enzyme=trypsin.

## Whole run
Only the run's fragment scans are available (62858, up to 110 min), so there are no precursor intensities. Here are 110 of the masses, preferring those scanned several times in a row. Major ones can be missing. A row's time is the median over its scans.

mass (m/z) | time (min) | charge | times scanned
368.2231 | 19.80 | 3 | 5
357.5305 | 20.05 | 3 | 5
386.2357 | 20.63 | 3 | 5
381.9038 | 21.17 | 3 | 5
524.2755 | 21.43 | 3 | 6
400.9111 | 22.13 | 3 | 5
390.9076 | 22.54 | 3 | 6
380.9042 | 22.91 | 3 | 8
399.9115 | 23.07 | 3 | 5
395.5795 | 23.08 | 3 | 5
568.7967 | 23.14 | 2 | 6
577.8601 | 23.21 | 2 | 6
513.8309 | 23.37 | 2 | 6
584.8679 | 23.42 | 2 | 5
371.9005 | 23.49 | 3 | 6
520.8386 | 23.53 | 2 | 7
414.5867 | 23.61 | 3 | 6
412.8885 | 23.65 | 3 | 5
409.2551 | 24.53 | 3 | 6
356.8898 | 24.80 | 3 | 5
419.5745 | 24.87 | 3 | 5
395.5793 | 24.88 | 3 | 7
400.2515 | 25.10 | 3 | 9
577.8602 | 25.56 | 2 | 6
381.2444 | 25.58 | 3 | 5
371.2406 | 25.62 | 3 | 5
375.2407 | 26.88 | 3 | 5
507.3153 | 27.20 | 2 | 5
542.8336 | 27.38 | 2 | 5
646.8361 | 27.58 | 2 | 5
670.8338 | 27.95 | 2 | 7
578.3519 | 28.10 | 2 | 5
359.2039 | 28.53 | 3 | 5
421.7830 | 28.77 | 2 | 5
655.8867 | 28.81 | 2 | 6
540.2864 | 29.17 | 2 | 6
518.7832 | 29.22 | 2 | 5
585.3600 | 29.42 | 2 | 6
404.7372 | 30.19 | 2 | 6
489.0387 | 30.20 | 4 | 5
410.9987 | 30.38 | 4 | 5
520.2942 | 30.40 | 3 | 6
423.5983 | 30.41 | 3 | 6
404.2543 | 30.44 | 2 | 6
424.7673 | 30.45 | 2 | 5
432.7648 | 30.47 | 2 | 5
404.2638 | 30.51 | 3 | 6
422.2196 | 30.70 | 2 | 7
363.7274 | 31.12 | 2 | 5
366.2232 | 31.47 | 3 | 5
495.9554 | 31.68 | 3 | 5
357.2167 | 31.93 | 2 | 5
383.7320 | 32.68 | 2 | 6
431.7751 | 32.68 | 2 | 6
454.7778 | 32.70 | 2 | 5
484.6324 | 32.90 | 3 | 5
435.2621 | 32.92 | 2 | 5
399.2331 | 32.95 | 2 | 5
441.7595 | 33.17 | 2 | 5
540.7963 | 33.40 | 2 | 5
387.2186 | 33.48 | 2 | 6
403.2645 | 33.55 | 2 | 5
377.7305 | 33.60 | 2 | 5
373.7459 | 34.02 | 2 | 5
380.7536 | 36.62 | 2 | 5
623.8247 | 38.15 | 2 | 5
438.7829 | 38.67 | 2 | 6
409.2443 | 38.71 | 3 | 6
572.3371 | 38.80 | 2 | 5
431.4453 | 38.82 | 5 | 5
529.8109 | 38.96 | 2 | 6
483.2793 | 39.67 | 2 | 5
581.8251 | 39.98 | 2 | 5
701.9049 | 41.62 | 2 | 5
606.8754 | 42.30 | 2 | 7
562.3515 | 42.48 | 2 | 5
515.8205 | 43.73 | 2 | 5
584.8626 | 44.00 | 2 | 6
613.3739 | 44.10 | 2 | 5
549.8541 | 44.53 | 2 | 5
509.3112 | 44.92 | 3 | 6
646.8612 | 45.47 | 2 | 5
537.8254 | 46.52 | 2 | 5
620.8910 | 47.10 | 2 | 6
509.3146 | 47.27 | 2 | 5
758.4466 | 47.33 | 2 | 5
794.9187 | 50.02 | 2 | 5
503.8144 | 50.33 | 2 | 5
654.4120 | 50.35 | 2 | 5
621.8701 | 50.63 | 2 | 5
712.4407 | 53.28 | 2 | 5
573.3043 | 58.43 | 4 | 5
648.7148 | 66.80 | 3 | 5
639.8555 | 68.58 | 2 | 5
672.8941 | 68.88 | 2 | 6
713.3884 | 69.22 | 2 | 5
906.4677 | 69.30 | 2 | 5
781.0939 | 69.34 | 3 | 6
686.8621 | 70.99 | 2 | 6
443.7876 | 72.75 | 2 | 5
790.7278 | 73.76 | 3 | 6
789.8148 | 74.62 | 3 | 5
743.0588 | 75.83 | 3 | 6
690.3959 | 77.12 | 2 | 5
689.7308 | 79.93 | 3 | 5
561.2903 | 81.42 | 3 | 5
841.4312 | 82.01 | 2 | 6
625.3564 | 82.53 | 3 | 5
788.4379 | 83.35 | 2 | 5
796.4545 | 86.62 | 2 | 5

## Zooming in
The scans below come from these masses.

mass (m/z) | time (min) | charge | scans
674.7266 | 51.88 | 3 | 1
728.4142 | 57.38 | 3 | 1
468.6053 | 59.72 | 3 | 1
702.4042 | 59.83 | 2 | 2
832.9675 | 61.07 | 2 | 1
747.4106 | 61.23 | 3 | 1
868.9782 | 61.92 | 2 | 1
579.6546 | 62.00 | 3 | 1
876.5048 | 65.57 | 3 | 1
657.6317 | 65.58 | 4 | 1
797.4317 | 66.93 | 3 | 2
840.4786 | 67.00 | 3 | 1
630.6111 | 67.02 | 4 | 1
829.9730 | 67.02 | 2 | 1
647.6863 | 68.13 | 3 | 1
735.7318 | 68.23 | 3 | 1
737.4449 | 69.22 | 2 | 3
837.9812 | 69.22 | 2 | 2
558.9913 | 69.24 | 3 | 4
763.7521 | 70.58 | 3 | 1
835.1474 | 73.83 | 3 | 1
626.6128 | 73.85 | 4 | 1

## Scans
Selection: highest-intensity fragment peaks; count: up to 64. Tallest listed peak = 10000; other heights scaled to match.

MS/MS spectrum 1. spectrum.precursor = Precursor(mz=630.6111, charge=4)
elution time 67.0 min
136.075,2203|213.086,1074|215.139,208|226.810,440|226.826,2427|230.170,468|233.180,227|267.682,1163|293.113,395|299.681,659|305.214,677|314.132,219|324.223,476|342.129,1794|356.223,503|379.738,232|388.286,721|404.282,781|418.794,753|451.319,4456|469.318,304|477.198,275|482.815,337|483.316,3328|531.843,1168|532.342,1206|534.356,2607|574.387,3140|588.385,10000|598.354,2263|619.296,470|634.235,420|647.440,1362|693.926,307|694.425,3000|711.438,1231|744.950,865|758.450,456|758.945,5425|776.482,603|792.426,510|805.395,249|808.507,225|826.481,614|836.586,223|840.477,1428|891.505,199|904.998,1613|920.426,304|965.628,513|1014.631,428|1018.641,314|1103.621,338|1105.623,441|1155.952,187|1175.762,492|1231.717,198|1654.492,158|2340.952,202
ID: (tmtpro)-VK(tmtpro)EPLPDEYELM(ox)K(tmtpro)
Est. probability: 99%
Not ruled out: none close
Fragment ions: 588.385 (b5(2+)), 758.945 (b8(2+)), 451.319 (y1), 483.316 (b3(2+)), 694.425 (b7(2+)), 534.356 (y2-64), 598.354 (y2), 136.075 (imm(Y)), 342.129 (int PDE), 904.998 (b10(2+)), 840.477 (y4), 647.440 (y3-64), 711.438 (y3), 532.342 (b4(2+)+i), 531.843 (b4(2+)), 267.682 (y2-64(2+)), 213.086 (int PD), 404.282 (b1), 418.794 (b2(2+)), 305.214 (tag ion), 299.681 (y2(2+)), 776.482 (y4-64), 965.628 (b3), 356.223 (y3(2+)), 1175.762 (b5), 324.223 (y3-64(2+)), 634.235 (int PDEYE), 293.113 (int EY), 836.586 (b2)

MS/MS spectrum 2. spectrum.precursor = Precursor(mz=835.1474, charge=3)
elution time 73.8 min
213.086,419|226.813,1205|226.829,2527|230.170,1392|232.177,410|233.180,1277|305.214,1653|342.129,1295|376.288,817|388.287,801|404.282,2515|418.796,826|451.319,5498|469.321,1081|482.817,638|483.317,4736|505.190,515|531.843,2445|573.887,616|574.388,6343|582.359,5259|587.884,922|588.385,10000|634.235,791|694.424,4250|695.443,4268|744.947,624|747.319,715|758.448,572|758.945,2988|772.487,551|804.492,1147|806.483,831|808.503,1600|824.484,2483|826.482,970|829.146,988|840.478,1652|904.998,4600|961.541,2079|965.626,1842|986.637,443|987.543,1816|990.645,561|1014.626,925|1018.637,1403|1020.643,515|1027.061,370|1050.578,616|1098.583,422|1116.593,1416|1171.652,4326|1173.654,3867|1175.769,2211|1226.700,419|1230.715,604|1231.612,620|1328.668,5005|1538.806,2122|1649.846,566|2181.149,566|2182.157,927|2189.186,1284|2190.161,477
Relative to scan 1, this peptide measures about 15.99 Da lighter. Recurring here: that scan's b3(2+), b4(2+), b5, b5(2+), b7(2+), b8(2+), b10(2+) and y1. Shifted by that mass: scan 1's y2 to 582.359, y3 to 695.443, y4 to 824.484.
ID: (tmtpro)-VK(tmtpro)EPLPDEYELMK(tmtpro)
Est. probability: 99%
Not ruled out: none close
Fragment ions: 588.385 (b5(2+)), 451.319 (y1), 582.359 (y2), 1328.668 (y8), 483.317 (b3(2+)), 904.998 (b10(2+)), 695.443 (y3), 694.424 (b7(2+)), 758.945 (b8(2+)), 404.282 (b1), 824.484 (y4), 531.843 (b4(2+)), 1175.769 (b5), 1538.806 (y10), 961.541 (b11(2+)), 965.626 (b3), 987.543 (y5), 305.214 (tag ion), 840.478 (b9(2+)), 1116.593 (y6), 342.129 (int PDE), 829.146 (precursor-18(3+)), 418.796 (b2(2+)), 376.288 (a1), 634.235 (int PDEYE), 747.319 (int PDEYEL), 1231.612 (y7), 1050.578 (y12(2+)), 1649.846 (y11-18), 772.487 (int K(tmtpro)EPL), 505.190 (int PDEY), 1098.583 (y6-18), 213.086 (int PD), 1027.061 (b12(2+))

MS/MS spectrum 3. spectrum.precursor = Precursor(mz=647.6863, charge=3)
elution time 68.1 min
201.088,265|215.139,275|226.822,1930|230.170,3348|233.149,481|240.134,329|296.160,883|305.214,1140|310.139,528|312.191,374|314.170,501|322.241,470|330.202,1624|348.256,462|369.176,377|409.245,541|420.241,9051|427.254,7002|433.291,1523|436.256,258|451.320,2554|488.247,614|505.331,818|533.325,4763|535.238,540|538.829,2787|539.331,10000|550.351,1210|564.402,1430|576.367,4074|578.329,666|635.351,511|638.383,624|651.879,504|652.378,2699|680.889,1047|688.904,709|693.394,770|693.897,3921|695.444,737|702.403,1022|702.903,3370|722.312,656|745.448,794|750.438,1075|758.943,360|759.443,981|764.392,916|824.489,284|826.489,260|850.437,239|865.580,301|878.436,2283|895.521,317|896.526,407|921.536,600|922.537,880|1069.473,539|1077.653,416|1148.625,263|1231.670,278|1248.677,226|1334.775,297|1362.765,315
ID: (tmtpro)-MAAGENPAAEMIK(tmtpro)
Est. probability: 90%
Not ruled out: none close
Fragment ions: 451.320 (y1), 878.436 (b6), 564.402 (y2), 305.214 (tag ion), 764.392 (b5), 695.444 (y3), 578.329 (b3), 635.351 (b4), 895.521 (y5), 824.489 (y4), 436.256 (b1), 850.437 (a6)

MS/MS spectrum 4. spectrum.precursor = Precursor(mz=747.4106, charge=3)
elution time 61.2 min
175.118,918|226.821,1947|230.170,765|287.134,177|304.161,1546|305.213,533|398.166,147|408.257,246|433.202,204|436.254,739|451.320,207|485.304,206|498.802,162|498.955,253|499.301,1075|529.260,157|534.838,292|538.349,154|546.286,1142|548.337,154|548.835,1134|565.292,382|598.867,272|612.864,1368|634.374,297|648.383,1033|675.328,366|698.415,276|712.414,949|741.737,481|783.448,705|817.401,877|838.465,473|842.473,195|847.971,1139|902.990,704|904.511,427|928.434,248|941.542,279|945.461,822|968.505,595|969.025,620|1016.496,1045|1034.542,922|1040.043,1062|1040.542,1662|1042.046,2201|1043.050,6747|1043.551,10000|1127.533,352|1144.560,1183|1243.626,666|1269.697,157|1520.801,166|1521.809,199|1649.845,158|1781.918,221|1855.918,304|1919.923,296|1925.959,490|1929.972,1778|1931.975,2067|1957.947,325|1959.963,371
ID: (tmtpro)-MEK(tmtpro)VQAQAAELEER
Est. probability: 99%
Not ruled out: none close
Fragment ions: 304.161 (y2), 612.864 (b5(2+)), 1144.560 (y10), 546.286 (y4), 847.971 (b10(2+)), 548.835 (b4(2+)), 499.301 (b3(2+)), 1016.496 (y9), 648.383 (b6(2+)), 712.414 (b7(2+)), 175.118 (y1), 817.401 (y7), 945.461 (y8), 436.254 (b1), 783.448 (b9(2+)), 902.990 (y13(2+)), 1243.626 (y11), 969.025 (b12(2+)), 305.213 (tag ion), 741.737 (precursor-17(3+)), 838.465 (y12(2+)), 904.511 (b11(2+)), 565.292 (b2), 675.328 (y5), 1127.533 (y10-17), 928.434 (y8-17), 408.257 (a1), 433.202 (y3), 287.134 (y2-17), 529.260 (y4-17)

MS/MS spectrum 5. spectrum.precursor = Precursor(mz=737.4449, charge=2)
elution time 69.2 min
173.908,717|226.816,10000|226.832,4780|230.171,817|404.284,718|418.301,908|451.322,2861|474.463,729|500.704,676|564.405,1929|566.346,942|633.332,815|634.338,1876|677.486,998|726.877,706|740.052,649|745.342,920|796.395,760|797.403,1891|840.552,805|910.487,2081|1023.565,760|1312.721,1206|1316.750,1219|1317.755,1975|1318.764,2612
ID: (tmtpro)-VDDYLLK(tmtpro)
Est. probability: 65%
Not ruled out: (tmtpro)-VDDYIIK(tmtpro), 35%
Fragment ions under the best match: 451.322 (y1), 910.487 (b5), 564.405 (y2), 797.403 (b4), 634.338 (b3), 677.486 (y3), 840.552 (y4), 1023.565 (b6), 404.284 (b1)

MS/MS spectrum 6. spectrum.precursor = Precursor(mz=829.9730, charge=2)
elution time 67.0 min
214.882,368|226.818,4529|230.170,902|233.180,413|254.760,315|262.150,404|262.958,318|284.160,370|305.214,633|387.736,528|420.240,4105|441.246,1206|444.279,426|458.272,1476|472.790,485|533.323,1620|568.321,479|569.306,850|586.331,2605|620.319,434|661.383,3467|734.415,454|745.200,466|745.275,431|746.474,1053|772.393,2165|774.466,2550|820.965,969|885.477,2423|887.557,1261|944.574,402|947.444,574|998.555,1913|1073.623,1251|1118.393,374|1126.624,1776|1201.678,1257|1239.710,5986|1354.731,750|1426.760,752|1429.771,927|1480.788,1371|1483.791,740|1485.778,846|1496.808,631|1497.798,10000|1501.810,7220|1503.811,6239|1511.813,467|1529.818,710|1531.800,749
ID: (tmtpro)-DLQILGEQPVSR
Est. probability: 99%
Not ruled out: none close
Fragment ions: 1239.710 (y11), 420.240 (b1), 661.383 (b3), 586.331 (y5), 774.466 (b4), 885.477 (y8), 772.393 (y7), 998.555 (y9), 1126.624 (y10), 533.323 (b2), 458.272 (y4), 887.557 (b5), 1201.678 (b8), 1073.623 (b7), 441.246 (y4-17), 746.474 (a4), 820.965 (precursor-18(2+)), 569.306 (y5-17), 305.214 (tag ion), 568.321 (y5-18), 262.150 (y2), 944.574 (b6), 284.160 (int PVS)

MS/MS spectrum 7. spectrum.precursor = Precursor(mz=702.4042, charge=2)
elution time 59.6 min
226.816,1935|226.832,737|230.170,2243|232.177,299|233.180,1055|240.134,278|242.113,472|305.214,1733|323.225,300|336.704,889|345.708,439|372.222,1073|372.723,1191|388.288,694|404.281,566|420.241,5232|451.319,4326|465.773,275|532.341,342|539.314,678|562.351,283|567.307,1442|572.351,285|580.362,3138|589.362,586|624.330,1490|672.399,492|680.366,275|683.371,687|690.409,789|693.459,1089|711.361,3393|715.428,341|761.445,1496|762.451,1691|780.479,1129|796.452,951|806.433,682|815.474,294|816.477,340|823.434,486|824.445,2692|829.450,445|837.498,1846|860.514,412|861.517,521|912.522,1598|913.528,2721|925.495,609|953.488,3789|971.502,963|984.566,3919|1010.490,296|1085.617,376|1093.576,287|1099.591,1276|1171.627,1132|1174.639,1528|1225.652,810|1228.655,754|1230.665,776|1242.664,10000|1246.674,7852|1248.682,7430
ID: (tmtpro)-DFGSIEK(tmtpro)
Est. probability: 99%
Not ruled out: none close
Fragment ions: 420.241 (b1), 451.319 (y1), 984.566 (y6), 953.488 (b6), 711.361 (b4), 580.362 (y2), 824.445 (b5), 837.498 (y5), 305.214 (tag ion), 624.330 (b3), 567.307 (b2), 780.479 (y4), 796.452 (a5), 683.371 (a4), 806.433 (b5-18), 539.314 (a2), 925.495 (a6), 562.351 (y2-18)
Probable second peptide in the scan: (tmtpro)-VQGTAVSATAPTAAGQVLR, charge 3, m/z 701.40; its peaks: 532.341 (b2), 572.351 (y5), 589.362 (b3), 690.409 (b4), 761.445 (b5), 815.474 (y8), 860.514 (b6), 912.522 (y9)

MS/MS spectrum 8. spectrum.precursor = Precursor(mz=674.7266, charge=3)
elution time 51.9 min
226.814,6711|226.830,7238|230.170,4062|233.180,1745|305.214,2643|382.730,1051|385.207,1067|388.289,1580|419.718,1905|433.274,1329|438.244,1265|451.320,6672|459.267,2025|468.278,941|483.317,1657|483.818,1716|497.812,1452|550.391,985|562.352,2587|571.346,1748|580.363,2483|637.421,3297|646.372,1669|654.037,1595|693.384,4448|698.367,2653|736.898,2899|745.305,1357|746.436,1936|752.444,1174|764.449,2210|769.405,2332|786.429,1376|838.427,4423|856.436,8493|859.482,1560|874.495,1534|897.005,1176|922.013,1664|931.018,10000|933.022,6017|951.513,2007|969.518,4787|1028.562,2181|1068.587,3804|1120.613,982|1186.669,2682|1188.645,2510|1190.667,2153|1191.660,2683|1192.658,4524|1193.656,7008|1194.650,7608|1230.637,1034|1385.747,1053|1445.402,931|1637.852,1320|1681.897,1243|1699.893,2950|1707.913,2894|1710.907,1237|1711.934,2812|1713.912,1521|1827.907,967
ID: (tmtpro)-QK(tmtpro)EFEDSVK(tmtpro)
Est. probability: 99%
Not ruled out: none close
Fragment ions: 451.320 (y1), 693.384 (b6(2+)), 637.421 (y3), 736.898 (b7(2+)), 305.214 (tag ion), 1028.562 (y6), 571.346 (b4(2+)), 497.812 (b3(2+)), 786.429 (b8(2+)), 433.274 (b1), 752.444 (y4), 1385.747 (b6), 550.391 (y2)

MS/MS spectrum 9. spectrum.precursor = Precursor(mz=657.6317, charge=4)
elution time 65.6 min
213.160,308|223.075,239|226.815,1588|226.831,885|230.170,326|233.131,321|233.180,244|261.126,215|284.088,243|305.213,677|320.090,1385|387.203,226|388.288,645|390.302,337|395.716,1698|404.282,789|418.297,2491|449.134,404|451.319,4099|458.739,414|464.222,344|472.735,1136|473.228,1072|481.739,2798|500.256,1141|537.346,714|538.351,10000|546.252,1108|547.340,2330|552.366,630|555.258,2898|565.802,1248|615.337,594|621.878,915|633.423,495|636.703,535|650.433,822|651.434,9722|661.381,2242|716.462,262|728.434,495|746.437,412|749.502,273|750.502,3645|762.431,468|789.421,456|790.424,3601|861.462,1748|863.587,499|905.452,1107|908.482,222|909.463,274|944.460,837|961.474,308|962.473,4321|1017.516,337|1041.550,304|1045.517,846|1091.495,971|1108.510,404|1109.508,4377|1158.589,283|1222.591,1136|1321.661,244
ID: (tmtpro)-VLNDDPTLNVK(tmtpro)EETK(tmtpro)
Est. probability: 90%
Not ruled out: none close
Fragment ions: 451.319 (y1), 861.462 (b5), 621.878 (y5(2+)), 404.282 (b1), 305.213 (tag ion), 552.366 (y2), 728.434 (y7(2+)), 746.437 (b4), 1041.550 (b7-18)
Probable second peptide in the scan: (tmtpro)-IENENGM(ox)IVLSK(tmtpro), charge 3, m/z 657.71; its peaks: 538.351 (y2), 547.340 (b2), 651.434 (y3), 661.381 (b3), 750.502 (y4), 790.424 (b4), 863.587 (y5)

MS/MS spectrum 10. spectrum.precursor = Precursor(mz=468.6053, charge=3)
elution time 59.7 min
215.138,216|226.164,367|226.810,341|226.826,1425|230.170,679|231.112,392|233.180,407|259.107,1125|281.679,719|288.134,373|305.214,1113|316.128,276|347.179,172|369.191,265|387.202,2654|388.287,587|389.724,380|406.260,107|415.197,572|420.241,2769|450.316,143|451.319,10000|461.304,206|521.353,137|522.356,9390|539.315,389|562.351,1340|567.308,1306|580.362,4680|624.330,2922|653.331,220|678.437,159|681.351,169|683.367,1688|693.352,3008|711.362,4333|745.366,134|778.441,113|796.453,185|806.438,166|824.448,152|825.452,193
Same neutral mass as scan 7, in a different charge state and at about the same time. Recurring here: that scan's b1, b2, b3, b4, b5, y1 and y2.
ID: (tmtpro)-DFGSIEK(tmtpro)
Est. probability: 98%
Not ruled out: none close
Fragment ions: 451.319 (y1), 580.362 (y2), 711.362 (b4), 693.352 (b4-18), 624.330 (b3), 420.241 (b1), 683.367 (a4), 562.351 (y2-18), 567.308 (b2), 305.214 (tag ion), 281.679 (y2-18(2+)), 539.315 (a2), 226.164 (y1(2+)), 796.453 (a5), 806.438 (b5-18), 824.448 (b5)

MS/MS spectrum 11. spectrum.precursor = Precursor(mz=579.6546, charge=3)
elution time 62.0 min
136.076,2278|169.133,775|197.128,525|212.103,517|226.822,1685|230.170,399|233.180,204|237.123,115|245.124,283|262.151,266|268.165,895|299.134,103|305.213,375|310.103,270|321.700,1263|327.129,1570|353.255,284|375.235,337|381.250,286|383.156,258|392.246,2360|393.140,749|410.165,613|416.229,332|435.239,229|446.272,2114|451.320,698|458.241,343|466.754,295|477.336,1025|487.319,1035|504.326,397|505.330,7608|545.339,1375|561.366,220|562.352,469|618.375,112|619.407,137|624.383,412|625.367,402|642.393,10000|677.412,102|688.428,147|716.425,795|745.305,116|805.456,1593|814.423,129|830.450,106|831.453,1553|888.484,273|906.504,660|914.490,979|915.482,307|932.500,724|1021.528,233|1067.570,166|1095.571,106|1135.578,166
ID: (tmtpro)-SLPNDTYPVAISR
Est. probability: 99%
Not ruled out: none close
Fragment ions: 642.393 (y6), 505.330 (b2), 392.246 (b1), 136.076 (imm(Y)), 446.272 (y4), 805.456 (y7), 327.129 (int PND), 831.453 (b5), 545.339 (y5), 321.700 (y6(2+)), 487.319 (b2-18), 477.336 (a2), 914.490 (b6-18), 268.165 (int PVA), 716.425 (b4), 169.133 (int PV-28), 932.500 (b6), 906.504 (y8), 197.128 (int PV), 212.103 (int PN), 624.383 (y6-18), 625.367 (y6-17), 305.213 (tag ion), 375.235 (y3), 915.482 (b6-17), 381.250 (int PVAI), 245.124 (y2-17), 888.484 (y8-18), 262.151 (y2), 1021.528 (y9), 1067.570 (a7), 1135.578 (y10), 688.428 (a4), 814.423 (b5-17), 1095.571 (b7)

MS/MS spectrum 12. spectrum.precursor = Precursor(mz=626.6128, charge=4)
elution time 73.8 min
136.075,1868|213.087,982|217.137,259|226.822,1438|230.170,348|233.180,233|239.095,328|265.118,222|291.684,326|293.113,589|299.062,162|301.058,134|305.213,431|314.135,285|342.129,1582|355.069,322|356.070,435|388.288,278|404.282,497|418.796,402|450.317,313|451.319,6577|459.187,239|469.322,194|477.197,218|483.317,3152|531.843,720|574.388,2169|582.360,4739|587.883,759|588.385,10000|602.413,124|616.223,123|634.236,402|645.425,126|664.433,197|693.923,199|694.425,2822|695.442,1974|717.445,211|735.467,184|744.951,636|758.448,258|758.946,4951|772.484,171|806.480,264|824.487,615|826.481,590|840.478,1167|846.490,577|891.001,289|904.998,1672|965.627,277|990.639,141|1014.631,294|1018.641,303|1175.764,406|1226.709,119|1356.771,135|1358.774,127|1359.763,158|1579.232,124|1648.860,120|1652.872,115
The same neutral mass as scan 2, in a different charge state and at about the same time. Recurring here: that scan's b7(2+), b8(2+), b9(2+), b10(2+), y1, y2, y3 and y4.
ID: (tmtpro)-VK(tmtpro)EPLPDEYELMK(tmtpro)
Est. probability: 99%
Not ruled out: none close
Fragment ions: 588.385 (b5(2+)), 451.319 (y1), 758.946 (b8(2+)), 582.360 (y2), 483.317 (b3(2+)), 694.425 (b7(2+)), 695.442 (y3), 136.075 (imm(Y)), 904.998 (b10(2+)), 342.129 (int PDE), 840.478 (b9(2+)), 213.087 (int PD), 531.843 (b4(2+)), 824.487 (y4), 293.113 (int EY), 404.282 (b1), 305.213 (tag ion), 1175.764 (b5), 634.236 (int PDEYE), 418.796 (b2(2+)), 291.684 (y2(2+)), 965.627 (b3), 806.480 (y4-18), 265.118 (int EY-28), 772.484 (int K(tmtpro)EPL)

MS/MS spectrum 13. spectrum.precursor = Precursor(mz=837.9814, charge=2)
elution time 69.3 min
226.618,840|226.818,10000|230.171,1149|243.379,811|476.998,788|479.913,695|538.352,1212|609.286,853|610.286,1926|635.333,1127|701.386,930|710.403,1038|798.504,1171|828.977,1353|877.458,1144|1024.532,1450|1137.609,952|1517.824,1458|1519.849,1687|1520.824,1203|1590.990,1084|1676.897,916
ID: (tmtpro)-QSDELFLSK(tmtpro)
Est. probability: 98%
Not ruled out: none close
Fragment ions: 1024.532 (b6), 828.977 (precursor-18(2+)), 538.352 (y2), 798.504 (y4), 877.458 (b5), 635.333 (b3), 1137.609 (b7)

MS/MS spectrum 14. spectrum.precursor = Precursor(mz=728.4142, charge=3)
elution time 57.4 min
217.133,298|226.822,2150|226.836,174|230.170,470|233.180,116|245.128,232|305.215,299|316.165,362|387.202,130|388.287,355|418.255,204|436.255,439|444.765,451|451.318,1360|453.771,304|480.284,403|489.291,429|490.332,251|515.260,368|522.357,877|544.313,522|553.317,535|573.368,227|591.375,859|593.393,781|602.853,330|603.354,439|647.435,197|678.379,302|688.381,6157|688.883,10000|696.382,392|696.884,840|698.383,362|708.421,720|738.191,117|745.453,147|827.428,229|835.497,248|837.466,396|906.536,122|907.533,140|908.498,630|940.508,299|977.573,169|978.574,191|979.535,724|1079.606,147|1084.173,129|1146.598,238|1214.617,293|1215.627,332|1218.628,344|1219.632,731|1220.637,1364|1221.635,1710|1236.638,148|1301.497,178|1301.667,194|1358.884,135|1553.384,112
ID: K(tmtpro)GTPFAAQVAAEDAAK(tmtpro)
Est. probability: 70%
Not ruled out: (tmtpro)-KGTPFAAQVAAEDAAK(tmtpro), 25%
Fragment ions under the best match: 451.318 (y1), 522.357 (y2), 591.375 (b3), 593.393 (y3), 979.535 (y7), 708.421 (y4), 908.498 (y6), 553.317 (b8(2+)), 544.313 (b8-18(2+)), 444.765 (b6-18(2+)), 603.354 (b9(2+)+i), 489.291 (b7(2+)), 480.284 (b7-18(2+)), 837.466 (y5), 515.260 (int PFAAQ), 316.165 (int PFA), 602.853 (b9(2+)), 453.771 (b6(2+)), 305.215 (tag ion), 490.332 (b2), 835.497 (b5), 573.368 (b3-18), 418.255 (b5(2+)), 978.574 (b7+i), 977.573 (b7), 907.533 (b6+i), 387.202 (int PFAA), 906.536 (b6)

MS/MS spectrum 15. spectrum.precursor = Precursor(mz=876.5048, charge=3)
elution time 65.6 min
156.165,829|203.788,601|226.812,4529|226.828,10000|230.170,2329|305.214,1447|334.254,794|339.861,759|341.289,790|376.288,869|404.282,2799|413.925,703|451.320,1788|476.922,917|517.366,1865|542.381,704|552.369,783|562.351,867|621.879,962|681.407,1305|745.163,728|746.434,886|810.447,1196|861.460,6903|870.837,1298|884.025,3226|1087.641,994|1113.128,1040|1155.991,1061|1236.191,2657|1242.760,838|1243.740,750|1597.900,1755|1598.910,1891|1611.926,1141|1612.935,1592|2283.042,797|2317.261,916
The same neutral mass as scan 9, in a different charge state and at about the same time. Shared peaks include that scan's b1, b4, b5, y1, y2 and y5(2+).
ID: (tmtpro)-VLNDDPTLNVK(tmtpro)EETK(tmtpro)
Est. probability: 99%
Not ruled out: none close
Fragment ions: 861.460 (b5), 884.025 (y10(2+)), 404.282 (b1), 517.366 (b2), 451.320 (y1), 305.214 (tag ion), 681.407 (y3), 870.837 (precursor-17(3+)), 810.447 (y4), 621.879 (y5(2+)), 746.434 (b4), 376.288 (a1), 1242.760 (y5), 552.369 (y2)

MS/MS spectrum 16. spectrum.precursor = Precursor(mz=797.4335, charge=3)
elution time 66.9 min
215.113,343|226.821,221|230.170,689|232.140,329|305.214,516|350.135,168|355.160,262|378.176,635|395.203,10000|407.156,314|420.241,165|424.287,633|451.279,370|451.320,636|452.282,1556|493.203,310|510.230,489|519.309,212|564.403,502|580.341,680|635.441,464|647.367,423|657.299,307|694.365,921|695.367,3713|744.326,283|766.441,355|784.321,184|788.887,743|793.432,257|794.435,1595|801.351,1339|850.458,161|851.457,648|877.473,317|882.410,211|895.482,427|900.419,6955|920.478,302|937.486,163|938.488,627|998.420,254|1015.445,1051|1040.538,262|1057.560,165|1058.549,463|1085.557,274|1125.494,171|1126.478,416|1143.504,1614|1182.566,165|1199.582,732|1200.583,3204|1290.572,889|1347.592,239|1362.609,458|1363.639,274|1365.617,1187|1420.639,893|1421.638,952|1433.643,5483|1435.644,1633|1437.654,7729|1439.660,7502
ID: (tmtpro)-DVQFTYPEQSQQALK(tmtpro)
Est. probability: 90%
Not ruled out: none close
Fragment ions: 794.435 (b4), 451.320 (y1), 305.214 (tag ion), 564.403 (y2), 635.441 (y3), 1058.549 (b6), 895.482 (b5), 647.367 (b3), 766.441 (a4), 877.473 (b5-18), 1040.538 (b6-18), 519.309 (b2), 420.241 (b1)
Probable second peptide in the scan: (tmtpro)-FQDVGSFDYGR, charge 2, m/z 797.89; its peaks: 232.140 (y2), 395.203 (y3), 510.230 (y4), 580.341 (b2), 657.299 (y5), 695.367 (b3), 744.326 (y6), 801.351 (y7), 851.457 (b5), 900.419 (y8), 938.488 (b6), 1015.445 (y9), 1085.557 (b7), 1143.504 (y10), 1200.583 (b8), 1363.639 (b9)

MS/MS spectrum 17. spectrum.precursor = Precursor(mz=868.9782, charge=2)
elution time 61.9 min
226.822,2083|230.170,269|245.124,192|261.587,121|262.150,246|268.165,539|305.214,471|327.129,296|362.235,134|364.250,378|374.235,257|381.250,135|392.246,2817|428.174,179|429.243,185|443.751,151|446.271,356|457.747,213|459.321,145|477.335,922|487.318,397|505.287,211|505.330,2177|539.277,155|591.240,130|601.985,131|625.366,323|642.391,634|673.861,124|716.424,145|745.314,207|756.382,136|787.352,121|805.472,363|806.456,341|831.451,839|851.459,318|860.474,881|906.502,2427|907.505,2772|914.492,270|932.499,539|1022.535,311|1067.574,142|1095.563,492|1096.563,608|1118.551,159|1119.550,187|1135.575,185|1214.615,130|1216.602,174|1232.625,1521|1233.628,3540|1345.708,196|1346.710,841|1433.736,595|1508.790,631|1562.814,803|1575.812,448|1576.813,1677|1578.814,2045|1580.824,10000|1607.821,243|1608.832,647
The same neutral mass as scan 11, at another charge and at about the same time. The peaks in common include scan 11's b5, b6, b7, y2, y4, y6, y8 and y10.
ID: (tmtpro)-SLPNDTYPVAISR
Est. probability: 99%
Not ruled out: none close
Fragment ions: 392.246 (b1), 907.505 (y8+i), 906.502 (y8), 505.330 (b2), 1232.625 (y11), 477.335 (a2), 831.451 (b5), 642.391 (y6), 1096.563 (b7+i), 268.165 (int PVA), 932.499 (b6), 1095.563 (b7), 305.214 (tag ion), 487.318 (b2-18), 364.250 (a1), 446.271 (y4), 625.366 (y6-17), 327.129 (int PND), 914.492 (b6-18), 262.150 (y2), 1345.708 (y12), 245.124 (y2-17), 1119.550 (y10-17+i), 1135.575 (y10), 429.243 (y4-17), 428.174 (int PNDT), 1118.551 (y10-17), 716.424 (b4), 1067.574 (a7), 381.250 (int PVAI), 591.240 (int PNDTY), 1214.615 (y11-18)

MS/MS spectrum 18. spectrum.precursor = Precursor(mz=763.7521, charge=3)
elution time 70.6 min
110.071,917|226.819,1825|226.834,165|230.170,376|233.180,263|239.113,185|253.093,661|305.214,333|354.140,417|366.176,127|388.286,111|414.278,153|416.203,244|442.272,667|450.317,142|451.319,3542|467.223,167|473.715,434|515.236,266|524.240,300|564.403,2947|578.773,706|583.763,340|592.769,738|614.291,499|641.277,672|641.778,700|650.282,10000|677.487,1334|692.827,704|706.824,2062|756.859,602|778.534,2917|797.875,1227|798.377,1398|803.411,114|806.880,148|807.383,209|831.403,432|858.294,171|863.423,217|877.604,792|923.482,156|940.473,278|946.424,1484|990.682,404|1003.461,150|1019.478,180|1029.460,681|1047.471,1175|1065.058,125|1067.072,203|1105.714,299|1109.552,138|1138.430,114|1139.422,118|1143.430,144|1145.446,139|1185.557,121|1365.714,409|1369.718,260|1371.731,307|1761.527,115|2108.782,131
ID: (tmtpro)-HMEEDTHDLVTLIK(tmtpro)
Est. probability: 99%
Not ruled out: none close
Fragment ions: 650.282 (b8(2+)), 451.319 (y1), 564.403 (y2), 778.534 (y4), 706.824 (b9(2+)), 946.424 (b5), 798.377 (b11-18(2+)+i), 677.487 (y3), 797.875 (b11-18(2+)), 1047.471 (b6), 110.071 (imm(H)), 877.604 (y5), 592.769 (b7(2+)), 641.778 (b8-18(2+)+i), 1029.460 (b6-18), 641.277 (b8-18(2+)), 442.272 (b1), 253.093 (int HD), 473.715 (b5(2+)), 831.403 (b4), 354.140 (int DTH), 990.682 (y6), 583.763 (b7-18(2+)), 305.214 (tag ion), 524.240 (b6(2+)), 1105.714 (y7), 515.236 (b6-18(2+)), 416.203 (b4(2+)), 863.423 (b12(2+)), 807.383 (b11(2+)+i), 239.113 (int TH), 1019.478 (a6), 467.223 (int THDL), 414.278 (a1), 806.880 (b11(2+)), 366.176 (int HDL)

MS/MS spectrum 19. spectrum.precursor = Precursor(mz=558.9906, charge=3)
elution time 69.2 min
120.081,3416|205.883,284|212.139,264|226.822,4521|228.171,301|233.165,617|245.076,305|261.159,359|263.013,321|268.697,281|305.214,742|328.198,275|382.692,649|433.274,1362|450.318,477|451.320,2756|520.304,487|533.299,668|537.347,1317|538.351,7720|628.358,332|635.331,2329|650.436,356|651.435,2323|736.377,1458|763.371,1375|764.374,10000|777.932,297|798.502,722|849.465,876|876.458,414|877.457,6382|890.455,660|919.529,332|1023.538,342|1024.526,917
Same neutral mass as scan 13, at another charge and at about the same time. The peaks in common include that scan's b3, b5, b6, y2 and y4.
ID: (tmtpro)-QSDELFLSK(tmtpro)
Est. probability: 99%
Not ruled out: none close
Fragment ions: 764.374 (b4), 538.351 (y2), 877.457 (b5), 120.081 (imm(F)), 451.320 (y1), 635.331 (b3), 651.435 (y3), 736.377 (a4), 433.274 (b1), 1024.526 (b6), 849.465 (a5), 305.214 (tag ion), 798.502 (y4), 233.165 (int LF-28), 520.304 (b2), 261.159 (int LF), 245.076 (int DE)

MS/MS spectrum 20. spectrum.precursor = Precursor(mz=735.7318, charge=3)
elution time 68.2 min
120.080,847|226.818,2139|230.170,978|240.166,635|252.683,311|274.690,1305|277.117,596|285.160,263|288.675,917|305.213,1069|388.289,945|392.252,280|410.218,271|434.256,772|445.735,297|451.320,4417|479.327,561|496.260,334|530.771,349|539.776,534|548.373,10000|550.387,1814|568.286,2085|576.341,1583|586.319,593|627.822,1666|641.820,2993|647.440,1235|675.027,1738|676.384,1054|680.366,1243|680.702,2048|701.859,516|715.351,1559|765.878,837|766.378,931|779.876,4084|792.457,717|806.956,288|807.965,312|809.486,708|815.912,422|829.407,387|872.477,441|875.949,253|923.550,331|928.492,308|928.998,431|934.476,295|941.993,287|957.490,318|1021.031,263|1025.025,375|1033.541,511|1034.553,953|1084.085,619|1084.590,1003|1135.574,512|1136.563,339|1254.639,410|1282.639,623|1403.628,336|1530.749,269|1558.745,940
ID: (tmtpro)-RN(deam)GGEATSGFFEVPK(tmtpro)
Est. probability: 99%
Not ruled out: none close
Fragment ions: 548.373 (y2), 451.320 (y1), 779.876 (b12(2+)), 641.820 (b10(2+)), 568.286 (b9(2+)), 576.341 (b2), 715.351 (b11(2+)), 274.690 (y2(2+)), 647.440 (y3), 305.213 (tag ion), 1558.745 (b12), 288.675 (b2(2+)), 120.080 (imm(F)), 1282.639 (b10), 277.117 (int FE), 539.776 (b8(2+)), 1135.574 (b9), 1254.639 (a10), 829.407 (b13(2+)), 530.771 (b8-18(2+)), 496.260 (b7(2+)), 923.550 (y5), 445.735 (b6(2+)), 410.218 (b5(2+)), 1530.749 (a12)

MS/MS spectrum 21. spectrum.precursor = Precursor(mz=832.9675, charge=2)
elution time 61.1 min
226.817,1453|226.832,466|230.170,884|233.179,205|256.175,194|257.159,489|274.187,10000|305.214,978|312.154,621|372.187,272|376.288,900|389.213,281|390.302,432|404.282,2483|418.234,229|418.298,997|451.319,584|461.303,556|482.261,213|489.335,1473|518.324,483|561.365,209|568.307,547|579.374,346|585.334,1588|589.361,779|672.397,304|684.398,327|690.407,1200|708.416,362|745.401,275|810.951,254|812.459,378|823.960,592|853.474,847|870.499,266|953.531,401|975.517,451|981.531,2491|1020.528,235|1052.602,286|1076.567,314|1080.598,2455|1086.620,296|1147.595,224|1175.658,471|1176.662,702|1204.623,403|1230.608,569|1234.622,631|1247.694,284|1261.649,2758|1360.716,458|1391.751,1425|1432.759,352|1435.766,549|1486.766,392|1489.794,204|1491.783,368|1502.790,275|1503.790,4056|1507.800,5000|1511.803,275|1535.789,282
ID: (tmtpro)-VGGATYQVPVDVR
Est. probability: 99%
Not ruled out: none close
Fragment ions: 274.187 (y2), 1261.649 (y12), 981.531 (b7), 404.282 (b1), 1080.598 (b8), 585.334 (y5), 1391.751 (b11), 690.407 (b5), 305.214 (tag ion), 376.288 (a1), 853.474 (b6), 589.361 (b4), 312.154 (int PVD), 823.960 (precursor-18(2+)), 461.303 (b2), 568.307 (y5-17), 257.159 (y2-17), 518.324 (b3), 975.517 (y8), 1204.623 (y11), 953.531 (a7), 812.459 (y7), 684.398 (y6), 1076.567 (y9), 672.397 (b5-18), 1052.602 (a8), 389.213 (y3), 372.187 (y3-17), 561.365 (a4), 256.175 (y2-18)

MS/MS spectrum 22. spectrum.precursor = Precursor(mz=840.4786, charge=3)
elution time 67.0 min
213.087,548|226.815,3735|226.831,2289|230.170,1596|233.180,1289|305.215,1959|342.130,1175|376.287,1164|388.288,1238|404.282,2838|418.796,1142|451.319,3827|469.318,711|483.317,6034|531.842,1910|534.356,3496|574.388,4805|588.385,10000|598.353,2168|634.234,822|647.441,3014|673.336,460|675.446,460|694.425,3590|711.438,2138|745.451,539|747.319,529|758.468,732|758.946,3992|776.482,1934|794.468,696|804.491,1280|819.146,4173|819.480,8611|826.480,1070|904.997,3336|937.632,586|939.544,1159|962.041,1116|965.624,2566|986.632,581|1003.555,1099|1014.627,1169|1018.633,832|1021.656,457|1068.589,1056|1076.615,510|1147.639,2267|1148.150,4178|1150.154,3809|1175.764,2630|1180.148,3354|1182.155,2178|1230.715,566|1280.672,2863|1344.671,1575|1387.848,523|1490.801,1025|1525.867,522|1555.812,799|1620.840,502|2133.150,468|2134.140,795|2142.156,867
The same neutral mass as scan 1, in a different charge state and at about the same time. Recurring here: scan 1's b5, b5(2+), b7(2+), b8(2+), b10(2+), y1, y2 and y3.
ID: (tmtpro)-VK(tmtpro)EPLPDEYELM(ox)K(tmtpro)
Est. probability: 99%
Not ruled out: none close
Fragment ions: 588.385 (b5(2+)), 819.480 (precursor-64(3+)+i), 483.317 (b3(2+)), 819.146 (precursor-64(3+)), 758.946 (b8(2+)), 451.319 (y1), 694.425 (b7(2+)), 534.356 (y2-64), 904.997 (b10(2+)), 647.441 (y3-64), 1280.672 (y8-64), 404.282 (b1), 1175.764 (b5), 965.624 (b3), 598.353 (y2), 711.438 (y3), 305.215 (tag ion), 776.482 (y4-64), 531.842 (b4(2+)), 1344.671 (y8), 342.130 (int PDE), 376.287 (a1), 939.544 (y5-64), 418.796 (b2(2+)), 1068.589 (y6-64), 1490.801 (y10-64), 634.234 (int PDEYE), 937.632 (a3), 747.319 (int PDEYEL), 1387.848 (b7)

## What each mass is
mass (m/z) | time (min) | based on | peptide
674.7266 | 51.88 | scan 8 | (tmtpro)-QK(tmtpro)EFEDSVK(tmtpro)
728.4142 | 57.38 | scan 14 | K(tmtpro)GTPFAAQVAAEDAAK(tmtpro) (site uncertain)
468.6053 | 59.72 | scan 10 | (tmtpro)-DFGSIEK(tmtpro)
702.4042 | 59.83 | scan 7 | (tmtpro)-DFGSIEK(tmtpro)
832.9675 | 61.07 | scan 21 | (tmtpro)-VGGATYQVPVDVR
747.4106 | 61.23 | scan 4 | (tmtpro)-MEK(tmtpro)VQAQAAELEER
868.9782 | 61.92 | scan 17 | (tmtpro)-SLPNDTYPVAISR
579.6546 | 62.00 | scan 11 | (tmtpro)-SLPNDTYPVAISR
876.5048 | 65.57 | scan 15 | (tmtpro)-VLNDDPTLNVK(tmtpro)EETK(tmtpro)
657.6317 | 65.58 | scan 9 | (tmtpro)-VLNDDPTLNVK(tmtpro)EETK(tmtpro)
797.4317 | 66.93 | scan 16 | (tmtpro)-DVQFTYPEQSQQALK(tmtpro)
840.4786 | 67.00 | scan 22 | (tmtpro)-VK(tmtpro)EPLPDEYELM(ox)K(tmtpro)
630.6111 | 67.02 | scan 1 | (tmtpro)-VK(tmtpro)EPLPDEYELM(ox)K(tmtpro)
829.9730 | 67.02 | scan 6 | (tmtpro)-DLQILGEQPVSR
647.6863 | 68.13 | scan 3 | (tmtpro)-MAAGENPAAEMIK(tmtpro)
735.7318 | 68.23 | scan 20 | (tmtpro)-RN(deam)GGEATSGFFEVPK(tmtpro)
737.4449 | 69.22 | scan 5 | (tmtpro)-VDDYLLK(tmtpro) (I or L uncertain)
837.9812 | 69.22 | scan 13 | (tmtpro)-QSDELFLSK(tmtpro)
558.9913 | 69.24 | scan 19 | (tmtpro)-QSDELFLSK(tmtpro)
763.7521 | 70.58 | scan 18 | (tmtpro)-HMEEDTHDLVTLIK(tmtpro)
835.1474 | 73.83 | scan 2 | (tmtpro)-VK(tmtpro)EPLPDEYELMK(tmtpro)
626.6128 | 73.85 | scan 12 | (tmtpro)-VK(tmtpro)EPLPDEYELMK(tmtpro)